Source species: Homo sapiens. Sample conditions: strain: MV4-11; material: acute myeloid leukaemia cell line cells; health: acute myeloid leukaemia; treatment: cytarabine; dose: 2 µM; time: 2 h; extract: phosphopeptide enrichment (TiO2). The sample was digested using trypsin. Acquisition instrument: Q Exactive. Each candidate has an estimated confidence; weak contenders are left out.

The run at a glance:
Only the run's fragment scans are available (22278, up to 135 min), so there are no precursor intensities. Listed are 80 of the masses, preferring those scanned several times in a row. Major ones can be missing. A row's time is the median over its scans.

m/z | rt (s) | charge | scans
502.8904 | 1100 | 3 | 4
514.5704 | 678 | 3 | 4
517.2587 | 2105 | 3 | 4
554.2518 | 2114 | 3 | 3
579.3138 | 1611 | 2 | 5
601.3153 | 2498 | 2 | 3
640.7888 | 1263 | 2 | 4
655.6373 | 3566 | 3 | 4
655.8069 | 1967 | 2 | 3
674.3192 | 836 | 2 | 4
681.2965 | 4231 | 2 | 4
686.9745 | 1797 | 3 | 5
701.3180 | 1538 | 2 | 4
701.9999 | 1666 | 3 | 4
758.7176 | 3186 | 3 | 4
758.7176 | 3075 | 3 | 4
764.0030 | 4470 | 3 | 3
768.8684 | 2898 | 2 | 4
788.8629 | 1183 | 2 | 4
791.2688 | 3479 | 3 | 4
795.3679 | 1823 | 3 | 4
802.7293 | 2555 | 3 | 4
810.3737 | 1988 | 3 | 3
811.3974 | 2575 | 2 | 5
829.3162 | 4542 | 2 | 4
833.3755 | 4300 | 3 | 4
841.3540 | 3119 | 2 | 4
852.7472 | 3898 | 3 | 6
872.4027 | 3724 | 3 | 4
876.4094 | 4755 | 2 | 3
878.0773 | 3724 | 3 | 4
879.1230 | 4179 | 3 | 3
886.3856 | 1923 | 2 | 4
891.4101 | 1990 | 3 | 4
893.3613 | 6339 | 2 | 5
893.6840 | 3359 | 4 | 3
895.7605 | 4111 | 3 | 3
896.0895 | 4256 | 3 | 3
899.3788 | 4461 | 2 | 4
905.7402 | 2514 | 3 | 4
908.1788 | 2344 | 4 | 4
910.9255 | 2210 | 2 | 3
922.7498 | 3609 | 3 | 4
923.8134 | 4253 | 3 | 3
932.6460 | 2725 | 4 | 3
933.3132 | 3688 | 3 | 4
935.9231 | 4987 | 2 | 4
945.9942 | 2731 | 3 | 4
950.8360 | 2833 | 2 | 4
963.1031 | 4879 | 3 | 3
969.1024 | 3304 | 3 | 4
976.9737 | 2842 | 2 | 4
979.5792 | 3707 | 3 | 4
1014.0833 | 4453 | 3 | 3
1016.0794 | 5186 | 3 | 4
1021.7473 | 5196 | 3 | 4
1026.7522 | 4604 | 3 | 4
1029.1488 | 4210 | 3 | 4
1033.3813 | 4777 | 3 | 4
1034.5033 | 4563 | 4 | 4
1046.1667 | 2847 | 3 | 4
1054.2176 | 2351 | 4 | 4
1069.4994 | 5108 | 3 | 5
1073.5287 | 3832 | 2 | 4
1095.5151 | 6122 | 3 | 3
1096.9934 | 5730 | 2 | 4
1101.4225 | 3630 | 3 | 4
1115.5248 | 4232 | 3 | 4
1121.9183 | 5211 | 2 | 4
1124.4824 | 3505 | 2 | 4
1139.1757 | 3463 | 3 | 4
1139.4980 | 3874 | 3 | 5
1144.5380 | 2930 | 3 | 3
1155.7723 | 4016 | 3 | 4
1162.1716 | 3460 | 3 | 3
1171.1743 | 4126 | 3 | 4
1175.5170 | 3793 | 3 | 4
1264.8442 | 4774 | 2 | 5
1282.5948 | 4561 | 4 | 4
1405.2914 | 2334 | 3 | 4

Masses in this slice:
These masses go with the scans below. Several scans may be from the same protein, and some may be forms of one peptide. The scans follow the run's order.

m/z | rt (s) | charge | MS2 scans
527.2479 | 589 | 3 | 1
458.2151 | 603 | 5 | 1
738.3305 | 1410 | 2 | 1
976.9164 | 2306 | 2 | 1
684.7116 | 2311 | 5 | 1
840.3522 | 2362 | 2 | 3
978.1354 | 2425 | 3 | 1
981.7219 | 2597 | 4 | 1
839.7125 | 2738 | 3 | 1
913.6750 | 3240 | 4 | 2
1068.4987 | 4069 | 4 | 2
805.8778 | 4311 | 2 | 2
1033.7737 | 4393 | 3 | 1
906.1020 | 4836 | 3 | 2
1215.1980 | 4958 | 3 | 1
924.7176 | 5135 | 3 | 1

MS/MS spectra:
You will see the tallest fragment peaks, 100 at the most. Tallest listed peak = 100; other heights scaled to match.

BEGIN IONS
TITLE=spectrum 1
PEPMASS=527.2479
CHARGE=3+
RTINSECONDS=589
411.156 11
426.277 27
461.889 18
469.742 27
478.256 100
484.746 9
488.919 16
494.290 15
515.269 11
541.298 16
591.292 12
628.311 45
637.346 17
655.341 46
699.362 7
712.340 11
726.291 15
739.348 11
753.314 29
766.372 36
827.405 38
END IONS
Candidates: {"GIVRSPC[Carbamidomethyl]GSPTGS[Phospho]PK": 0.35, "GIVRSPC[Carbamidomethyl]GS[Phospho]PTGSPK": 0.15, "GIVRSPC[Carbamidomethyl]GSPT[Phospho]GSPK": 0.10, "something unlisted": 0.40}
These differ only in where the modification sits.
From: E3 ubiquitin-protein ligase CBL-B (CBLB, Q13191), if the peptide is right
Assigned peaks (top candidate): 655.341 [y7-H3PO4] | 827.405 [b8] | 753.314 [y7] | 426.277 [b4] | 411.156 [y3]

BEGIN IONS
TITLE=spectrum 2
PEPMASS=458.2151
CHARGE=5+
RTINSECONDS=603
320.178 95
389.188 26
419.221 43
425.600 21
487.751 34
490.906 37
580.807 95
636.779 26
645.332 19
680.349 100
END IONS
Candidates: {"RYS[Phospho]PESQAQSVHHQRPGSR": 0.80, "something unlisted": 0.20}
From: Nuclear receptor corepressor 1 (NCOR1, O75376), if the peptide is right
Assigned peaks: 680.349 [y12²⁺] | 580.807 [y10²⁺] | 320.178 [b2] | 419.221 [y7²⁺] | 487.751 [y8²⁺] | 389.188 [b3-H3PO4]

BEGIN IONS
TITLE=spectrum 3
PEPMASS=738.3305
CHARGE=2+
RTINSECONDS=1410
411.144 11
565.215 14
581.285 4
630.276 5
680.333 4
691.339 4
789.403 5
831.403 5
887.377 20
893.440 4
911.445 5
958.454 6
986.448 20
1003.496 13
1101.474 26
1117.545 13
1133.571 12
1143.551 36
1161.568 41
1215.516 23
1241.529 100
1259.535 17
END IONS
Candidates: {"SRS[Phospho]PGPPQVDGTPT": 0.75, "S[Phospho]RSPGPPQVDGTPT": 0.15}
These differ only in where the modification sits.
From: Phosphoinositide 3-kinase adapter protein 1 (PIK3AP1, Q6ZUJ8)
Assigned peaks (top candidate): 1241.529 [b12-H2O] | 1161.568 [b12-H3PO4] | 1101.474 [b10] | 887.377 [b8] | 986.448 [b9] | 1259.535 [b12] | 565.215 [b5] | 1003.496 [b10-H3PO4] | 411.144 [b3] | 958.454 [a9] | 911.445 [y9] | 789.403 [b8-H3PO4] | 630.276 [b12²⁺] | 893.440 [y9-H2O] | 581.285 [b12-H3PO4²⁺]

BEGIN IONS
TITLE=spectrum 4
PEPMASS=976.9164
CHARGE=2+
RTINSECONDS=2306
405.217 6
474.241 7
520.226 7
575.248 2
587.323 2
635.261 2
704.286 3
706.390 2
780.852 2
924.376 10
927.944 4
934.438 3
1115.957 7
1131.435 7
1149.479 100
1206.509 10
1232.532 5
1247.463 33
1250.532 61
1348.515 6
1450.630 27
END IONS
Candidates: {"YLQSITPQGYS[Phospho]DSEER": 0.75, "YLQSITPQGYSDS[Phospho]EER": 0.10}
These differ only in where the modification sits.
From: Zinc finger E-box-binding homeobox 2 (ZEB2, O60315)
Assigned peaks (top candidate): 1149.479 [y10-H3PO4] | 1250.532 [y11-H3PO4] | 1247.463 [y10] | 1450.630 [y13-H3PO4] | 924.376 [y8-H3PO4] | 520.226 [y4] | 474.241 [b4-H2O] | 405.217 [b3] | 1348.515 [y11] | 927.944 [parent-H3PO4²⁺] | 704.286 [y6-H3PO4] | 635.261 [y5] | 587.323 [b5-H2O] | 575.248 [y10-H3PO4²⁺] | 706.390 [b6]

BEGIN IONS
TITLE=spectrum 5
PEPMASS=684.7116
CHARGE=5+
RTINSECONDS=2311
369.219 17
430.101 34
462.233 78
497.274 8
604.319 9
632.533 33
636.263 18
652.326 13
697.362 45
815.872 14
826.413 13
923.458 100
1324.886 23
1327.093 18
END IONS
Candidates: {"GTEPS[Phospho]PGGTPQPSRPVS[Phospho]PAGPPEGVPEEAQPPR": 0.20, "GTEPSPGGT[Phospho]PQPSRPVS[Phospho]PAGPPEGVPEEAQPPR": 0.10, "GTEPS[Phospho]PGGT[Phospho]PQPSRPVSPAGPPEGVPEEAQPPR": 0.10, "something unlisted": 0.60}
These differ only in where the modification sits.
From: B-cell CLL/lymphoma 7 protein family member C (BCL7C, Q8WUZ0), if the peptide is right
Assigned peaks (top candidate): 923.458 [y8] | 462.233 [y8²⁺] | 697.362 [y6] | 369.219 [y3] | 826.413 [y7] | 497.274 [y4]

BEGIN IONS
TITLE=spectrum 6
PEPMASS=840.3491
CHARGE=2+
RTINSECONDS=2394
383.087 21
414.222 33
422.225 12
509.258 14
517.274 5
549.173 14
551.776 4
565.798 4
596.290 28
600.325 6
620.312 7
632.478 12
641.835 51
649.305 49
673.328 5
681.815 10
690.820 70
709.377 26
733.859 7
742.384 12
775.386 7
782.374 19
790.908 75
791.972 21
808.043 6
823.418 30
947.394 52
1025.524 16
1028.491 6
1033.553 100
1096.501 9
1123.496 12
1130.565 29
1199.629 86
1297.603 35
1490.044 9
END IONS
Candidates: {"SNT[Phospho]PS[Phospho]PLNLSSTSSK": 0.80, "S[Phospho]NTPS[Phospho]PLNLSSTSSK": 0.20}
These differ only in where the modification sits.
From: Zinc finger E-box-binding homeobox 2 (ZEB2, O60315)
Assigned peaks (top candidate): 1033.553 [y10] | 1199.629 [y12-H3PO4] | 690.820 [y13-H3PO4²⁺] | 649.305 [y12²⁺] | 1297.603 [y12] | 823.418 [y8] | 596.290 [y6] | 709.377 [y7] | 509.258 [y5] | 549.173 [b5-H3PO4] | 422.225 [y4]

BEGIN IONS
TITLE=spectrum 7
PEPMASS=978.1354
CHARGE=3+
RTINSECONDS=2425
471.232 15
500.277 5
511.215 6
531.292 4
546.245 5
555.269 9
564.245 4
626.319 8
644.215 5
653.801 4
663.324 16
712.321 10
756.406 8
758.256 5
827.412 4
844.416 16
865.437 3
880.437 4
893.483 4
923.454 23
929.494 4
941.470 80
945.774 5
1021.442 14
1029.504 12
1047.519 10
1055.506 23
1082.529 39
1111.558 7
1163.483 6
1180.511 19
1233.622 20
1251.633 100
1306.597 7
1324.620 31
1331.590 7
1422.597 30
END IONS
Candidates: {"HGGS[Phospho]PQPLATTPLSQEPVNPPSEASPTR": 0.55, "HGGSPQPLATTPLS[Phospho]QEPVNPPSEASPTR": 0.30, "something unlisted": 0.15}
These differ only in where the modification sits.
From: Serine/arginine repetitive matrix protein 2 (SRRM2, Q9UQ35)
Assigned peaks (top candidate): 1251.633 [y12] | 941.470 [y9] | 1055.506 [y10] | 923.454 [y9-H2O] | 1233.622 [y12-H2O] | 844.416 [y8] | 471.232 [y9²⁺] | 1029.504 [b11-H3PO4] | 626.319 [y12²⁺] | 644.215 [b6] | 546.245 [b6-H3PO4] | 564.245 [b11²⁺] | 827.412 [b9-H3PO4] | 531.292 [y5]

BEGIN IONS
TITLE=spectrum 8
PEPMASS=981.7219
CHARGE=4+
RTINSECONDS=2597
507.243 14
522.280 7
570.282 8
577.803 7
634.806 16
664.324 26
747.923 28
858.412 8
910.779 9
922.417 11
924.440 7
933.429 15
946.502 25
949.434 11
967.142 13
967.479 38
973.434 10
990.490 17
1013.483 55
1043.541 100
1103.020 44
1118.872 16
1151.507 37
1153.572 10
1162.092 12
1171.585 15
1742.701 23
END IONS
Candidates: {"GAAAADLLSSSPESQHGGTQS[Phospho]PGGGQPLLQPTKVDAAEGR at M+1": 0.45, "GAAAADLLSSS[Phospho]PESQHGGTQSPGGGQPLLQPTKVDAAEGR at M+1": 0.10, "something unlisted": 0.45}
These differ only in where the modification sits.
From: Tyrosine-protein phosphatase non-receptor type 23 (PTPN23, Q9H3S7), if the peptide is right
Assigned peaks (top candidate): 1043.541 [y10] | 747.923 [y14²⁺] | 946.502 [y9] | 933.429 [b20²⁺] | 1171.585 [y11] | 1153.572 [y11-H2O] | 570.282 [b7] | 577.803 [y11-NH3²⁺] | 522.280 [y10²⁺] | 924.440 [b20-H2O²⁺]

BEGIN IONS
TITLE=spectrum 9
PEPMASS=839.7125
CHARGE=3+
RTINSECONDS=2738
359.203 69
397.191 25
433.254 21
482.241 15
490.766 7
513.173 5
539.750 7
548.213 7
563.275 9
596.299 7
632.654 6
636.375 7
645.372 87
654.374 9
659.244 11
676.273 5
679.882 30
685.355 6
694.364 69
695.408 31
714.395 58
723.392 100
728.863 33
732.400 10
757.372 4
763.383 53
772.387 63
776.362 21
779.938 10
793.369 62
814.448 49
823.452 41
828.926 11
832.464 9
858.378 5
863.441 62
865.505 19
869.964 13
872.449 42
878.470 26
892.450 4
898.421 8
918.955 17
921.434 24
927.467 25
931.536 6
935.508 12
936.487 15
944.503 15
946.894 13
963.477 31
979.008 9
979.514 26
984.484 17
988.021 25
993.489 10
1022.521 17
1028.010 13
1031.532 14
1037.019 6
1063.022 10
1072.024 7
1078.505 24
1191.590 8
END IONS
Candidates: {"AGMSSNQSISS[Phospho]PVLDAVPRT[Phospho]PSR": 0.90}
From: Serine/arginine repetitive matrix protein 2 (SRRM2, Q9UQ35)
Assigned peaks: 645.372 [y12-H3PO4²⁺] | 694.364 [y12²⁺] | 359.203 [y3] | 772.387 [y14-H3PO4²⁺] | 793.369 [y6] | 872.449 [y16-H3PO4²⁺] | 728.863 [y13-H3PO4²⁺] | 963.477 [y8] | 397.191 [y6²⁺] | 921.434 [y16²⁺] | 1078.505 [y9] | 433.254 [y8-H3PO4²⁺] | 865.505 [y8-H3PO4] | 936.487 [y17-H3PO4²⁺] | 482.241 [y8²⁺] | 659.244 [b7-NH3] | 828.926 [y15-H3PO4²⁺] | 993.489 [y18-H3PO4²⁺] | 1191.590 [y10] | 596.299 [y10²⁺] | 539.750 [y9²⁺] | 490.766 [y9-H3PO4²⁺] | 548.213 [b6] | 1037.019 [y19-H3PO4²⁺] | 685.355 [y12-H2O²⁺] | 676.273 [b7] | 858.378 [b9-H2O] | 892.450 [y7]

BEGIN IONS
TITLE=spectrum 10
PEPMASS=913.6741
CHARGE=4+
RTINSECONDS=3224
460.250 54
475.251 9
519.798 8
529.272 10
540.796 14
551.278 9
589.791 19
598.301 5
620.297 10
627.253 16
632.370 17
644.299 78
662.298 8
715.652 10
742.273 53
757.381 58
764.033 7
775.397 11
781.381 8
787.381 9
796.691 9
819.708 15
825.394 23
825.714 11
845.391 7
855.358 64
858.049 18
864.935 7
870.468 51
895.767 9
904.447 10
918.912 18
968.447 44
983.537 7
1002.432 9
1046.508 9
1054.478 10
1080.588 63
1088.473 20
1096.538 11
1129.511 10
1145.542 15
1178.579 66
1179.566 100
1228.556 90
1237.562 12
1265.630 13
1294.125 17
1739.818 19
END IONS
Candidates: {"LHHS[Phospho]LSFSGFPSGHHQPPGGLESPLLLDS[Phospho]PTSR": 0.25, "LHHSLS[Phospho]FSGFPSGHHQPPGGLESPLLLDS[Phospho]PTSR": 0.20, "LHHSLSFSGFPS[Phospho]GHHQPPGGLESPLLLDS[Phospho]PTSR": 0.20, "LHHSLSFS[Phospho]GFPSGHHQPPGGLESPLLLDS[Phospho]PTSR": 0.20, "something unlisted": 0.15}
These differ only in where the modification sits.
From: mRNA decay activator protein ZFP36L2 (ZFP36L2, P47974)
Assigned peaks (top candidate): 1228.556 [b23-H2O²⁺] | 644.299 [y6-H3PO4] | 1178.579 [y10] | 855.358 [y7] | 1080.588 [y10-H3PO4] | 757.381 [y7-H3PO4] | 460.250 [y4] | 742.273 [y6] | 870.468 [y8-H3PO4] | 968.447 [y8] | 589.791 [y10²⁺] | 918.912 [b16²⁺] | 627.253 [y5] | 540.796 [y10-H3PO4²⁺] | 1265.630 [y11] | 1237.562 [b23²⁺] | 1129.511 [b21²⁺] | 529.272 [y5-H3PO4] | 715.652 [b20³⁺] | 551.278 [internal PPGGLE] | 983.537 [y9-H3PO4]

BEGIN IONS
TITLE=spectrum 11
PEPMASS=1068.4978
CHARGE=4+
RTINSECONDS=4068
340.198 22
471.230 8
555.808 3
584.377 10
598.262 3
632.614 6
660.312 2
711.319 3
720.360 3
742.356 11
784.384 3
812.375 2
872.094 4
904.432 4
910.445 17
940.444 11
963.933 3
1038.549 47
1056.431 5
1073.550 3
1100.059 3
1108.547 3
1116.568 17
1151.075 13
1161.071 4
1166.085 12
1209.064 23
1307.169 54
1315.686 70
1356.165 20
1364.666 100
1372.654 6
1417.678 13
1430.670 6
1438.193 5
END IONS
Candidates: {"SSS[Phospho]PTSSLTQPIEM[Oxidation]PTLSSS[Phospho]PTEERPTVGPGQQDNPLLK at M+1": 0.20, "SS[Phospho]SPTSSLTQPIEM[Oxidation]PTLSSS[Phospho]PTEERPTVGPGQQDNPLLK at M+1": 0.05, "SSSPTS[Phospho]SLTQPIEM[Oxidation]PTLSSS[Phospho]PTEERPTVGPGQQDNPLLK at M+1": 0.05, "SSSPTSS[Phospho]LTQPIEM[Oxidation]PTLSSS[Phospho]PTEERPTVGPGQQDNPLLK at M+1": 0.05, "something unlisted": 0.65}
These differ only in where the modification sits.
From: Lysine-specific demethylase 3B (KDM3B, Q7LBC6), if the peptide is right
Assigned peaks (top candidate): 1364.666 [y25²⁺] | 1315.686 [y25-H3PO4²⁺] | 1038.549 [y19²⁺] | 1209.064 [y22²⁺] | 1356.165 [y25-NH3²⁺] | 1116.568 [y21-H3PO4²⁺] | 584.377 [y5] | 1438.193 [y26²⁺] | 1056.431 [b10]

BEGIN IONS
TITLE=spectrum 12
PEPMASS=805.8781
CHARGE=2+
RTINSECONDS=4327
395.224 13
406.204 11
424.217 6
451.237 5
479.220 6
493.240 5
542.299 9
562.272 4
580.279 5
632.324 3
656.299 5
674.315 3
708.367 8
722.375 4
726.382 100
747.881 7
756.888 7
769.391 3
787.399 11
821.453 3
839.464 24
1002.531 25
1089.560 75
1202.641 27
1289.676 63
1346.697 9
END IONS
Candidates: {"S[Phospho]PGSISYLPSFFTK": 0.99}
From: Nuclear receptor corepressor 1 (NCOR1, O75376)
Assigned peaks: 726.382 [y6] | 1089.560 [y9] | 1289.676 [y11] | 1202.641 [y10] | 1002.531 [y8] | 839.464 [y7] | 395.224 [y3] | 787.399 [b8-H3PO4] | 1346.697 [y12] | 542.299 [y4] | 708.367 [y6-H2O] | 756.888 [parent-H3PO4²⁺] | 424.217 [b5-H3PO4] | 580.279 [internal PSFFT] | 722.375 [y13²⁺] | 821.453 [y7-H2O] | 674.315 [b7-H3PO4]

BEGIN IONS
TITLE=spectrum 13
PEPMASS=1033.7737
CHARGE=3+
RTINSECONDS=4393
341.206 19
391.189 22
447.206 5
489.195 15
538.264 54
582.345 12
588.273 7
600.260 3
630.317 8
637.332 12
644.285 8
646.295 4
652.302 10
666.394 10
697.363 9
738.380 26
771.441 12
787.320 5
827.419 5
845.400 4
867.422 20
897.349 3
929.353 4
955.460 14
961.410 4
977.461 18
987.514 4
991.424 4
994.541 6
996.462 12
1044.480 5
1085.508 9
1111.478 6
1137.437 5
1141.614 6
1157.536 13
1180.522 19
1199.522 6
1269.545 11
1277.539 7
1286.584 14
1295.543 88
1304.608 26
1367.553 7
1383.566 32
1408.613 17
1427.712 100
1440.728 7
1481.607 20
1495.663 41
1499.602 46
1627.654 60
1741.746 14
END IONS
Candidates: {"YGLLANTEDPTEMASLDS[Phospho]DEETVFESR": 0.99}
From: Protein FAM174C (FAM174C, Q9BVV8)
Assigned peaks: 1295.543 [y11-H3PO4] | 538.264 [y4] | 1495.663 [y13-H3PO4] | 1383.566 [y24²⁺] | 738.380 [y6] | 1304.608 [b12] | 391.189 [y3] | 867.422 [y7] | 1180.522 [y10-H3PO4] | 977.461 [b9] | 1408.613 [y12-H3PO4] | 1286.584 [b12-H2O] | 1157.536 [b11-H2O] | 996.462 [y8] | 637.332 [y5] | 1111.478 [y9] | 845.400 [b8-NH3]

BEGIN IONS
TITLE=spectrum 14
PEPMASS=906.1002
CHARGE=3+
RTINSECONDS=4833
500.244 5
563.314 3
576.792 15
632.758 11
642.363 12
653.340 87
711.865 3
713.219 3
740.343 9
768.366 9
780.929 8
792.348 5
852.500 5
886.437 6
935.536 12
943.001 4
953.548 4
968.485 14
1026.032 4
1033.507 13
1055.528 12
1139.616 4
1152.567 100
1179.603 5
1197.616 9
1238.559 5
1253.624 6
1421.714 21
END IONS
Candidates: {"DEPPPLS[Phospho]PAPLTPATPSSLDPFFSR": 0.70, "DEPPPLSPAPLT[Phospho]PATPSSLDPFFSR": 0.20}
These differ only in where the modification sits.
From: E3 ubiquitin-protein ligase HUWE1 (HUWE1, Q7Z6Z7)
Assigned peaks (top candidate): 1152.567 [y10] | 653.340 [y5] | 1421.714 [y13] | 576.792 [y10²⁺] | 968.485 [y8] | 1055.528 [y9] | 1197.616 [b12-H3PO4] | 768.366 [y6] | 1253.624 [y11] | 886.437 [b9-H3PO4]

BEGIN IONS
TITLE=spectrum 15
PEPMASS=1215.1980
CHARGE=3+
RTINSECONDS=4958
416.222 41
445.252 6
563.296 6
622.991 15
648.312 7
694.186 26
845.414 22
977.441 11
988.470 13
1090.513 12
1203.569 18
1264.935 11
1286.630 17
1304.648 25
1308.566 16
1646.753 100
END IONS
Candidates: {"ADPNHLVDDLLTPC[Carbamidomethyl]S[Phospho]PGDPGAIEMTWMDVPGDK": 0.55, "something unlisted": 0.45}
From: Vacuolar protein sorting-associated protein 4B (VPS4B, O75351), if the peptide is right
Assigned peaks: 1646.753 [y15] | 416.222 [y4] | 1304.648 [b12] | 1286.630 [b12-H2O] | 1308.566 [y11] | 1090.513 [b10] | 977.441 [b9] | 648.312 [b6]

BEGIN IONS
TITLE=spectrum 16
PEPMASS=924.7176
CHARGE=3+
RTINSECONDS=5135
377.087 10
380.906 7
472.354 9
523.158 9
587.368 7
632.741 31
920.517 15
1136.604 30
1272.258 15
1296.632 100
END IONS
Candidates: {"AC[Carbamidomethyl]S[Phospho]PC[Carbamidomethyl]SSQSSSSGIC[Carbamidomethyl]TDFWDLLVK": 0.25, "AC[Carbamidomethyl]SPC[Carbamidomethyl]SS[Phospho]QSSSSGIC[Carbamidomethyl]TDFWDLLVK": 0.05, "AC[Carbamidomethyl]SPC[Carbamidomethyl]S[Phospho]SQSSSSGIC[Carbamidomethyl]TDFWDLLVK": 0.05, "AC[Carbamidomethyl]SPC[Carbamidomethyl]SSQS[Phospho]SSSGIC[Carbamidomethyl]TDFWDLLVK": 0.05, "something unlisted": 0.60}
These differ only in where the modification sits.
From: E3 ubiquitin-protein ligase HUWE1 (HUWE1, Q7Z6Z7), if the peptide is right
Assigned peaks (top candidate): 1296.632 [y10] | 1136.604 [y9] | 920.517 [y7] | 472.354 [y4] | 587.368 [y5]

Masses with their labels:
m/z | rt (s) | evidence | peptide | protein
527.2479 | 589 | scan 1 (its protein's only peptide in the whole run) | GIVRSPC[Carbamidomethyl]GSPTGS[Phospho]PK (only a guess) | CBLB, if the peptide is right (rests on one peptide)
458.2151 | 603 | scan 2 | RYS[Phospho]PESQAQSVHHQRPGSR (uncertain) | NCOR1, if the peptide is right
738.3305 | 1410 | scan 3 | SRS[Phospho]PGPPQVDGTPT (site uncertain) | PIK3AP1
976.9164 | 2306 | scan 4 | YLQSITPQGYS[Phospho]DSEER (site uncertain) | ZEB2
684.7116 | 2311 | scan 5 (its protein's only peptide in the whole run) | GTEPS[Phospho]PGGTPQPSRPVS[Phospho]PAGPPEGVPEEAQPPR (only a guess) | BCL7C, if the peptide is right (rests on one peptide)
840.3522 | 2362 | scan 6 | SNT[Phospho]PS[Phospho]PLNLSSTSSK (site uncertain) | ZEB2
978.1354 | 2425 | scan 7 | HGGS[Phospho]PQPLATTPLSQEPVNPPSEASPTR (site uncertain) | SRRM2
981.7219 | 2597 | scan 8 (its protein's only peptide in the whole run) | GAAAADLLSSSPESQHGGTQS[Phospho]PGGGQPLLQPTKVDAAEGR at M+1 (only a guess) | PTPN23, if the peptide is right (rests on one peptide)
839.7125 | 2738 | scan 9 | AGMSSNQSISS[Phospho]PVLDAVPRT[Phospho]PSR | SRRM2
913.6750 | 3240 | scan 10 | LHHS[Phospho]LSFSGFPSGHHQPPGGLESPLLLDS[Phospho]PTSR (site uncertain) | ZFP36L2
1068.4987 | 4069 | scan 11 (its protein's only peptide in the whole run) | SSS[Phospho]PTSSLTQPIEM[Oxidation]PTLSSS[Phospho]PTEERPTVGPGQQDNPLLK at M+1 (only a guess) | KDM3B, if the peptide is right (rests on one peptide)
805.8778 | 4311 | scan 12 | S[Phospho]PGSISYLPSFFTK | NCOR1
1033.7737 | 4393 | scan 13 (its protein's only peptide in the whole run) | YGLLANTEDPTEMASLDS[Phospho]DEETVFESR | FAM174C (rests on one peptide)
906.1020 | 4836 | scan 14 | DEPPPLS[Phospho]PAPLTPATPSSLDPFFSR (site uncertain) | HUWE1
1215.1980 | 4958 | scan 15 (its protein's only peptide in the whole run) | ADPNHLVDDLLTPC[Carbamidomethyl]S[Phospho]PGDPGAIEMTWMDVPGDK (uncertain) | VPS4B, if the peptide is right (rests on one peptide)
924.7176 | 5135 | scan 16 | AC[Carbamidomethyl]S[Phospho]PC[Carbamidomethyl]SSQSSSSGIC[Carbamidomethyl]TDFWDLLVK (only a guess) | HUWE1, if the peptide is right

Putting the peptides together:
- Scans 4 and 6: 2 peptides of Zinc finger E-box-binding homeobox 2 (ZEB2, O60315). These scans cover residues 780-794 and 1112-1127 of its 1214 residues.
- Scans 7 and 9: 2 peptides of Serine/arginine repetitive matrix protein 2 (SRRM2, Q9UQ35). These scans cover residues 374-401 and 1394-1416 of its 2752 residues.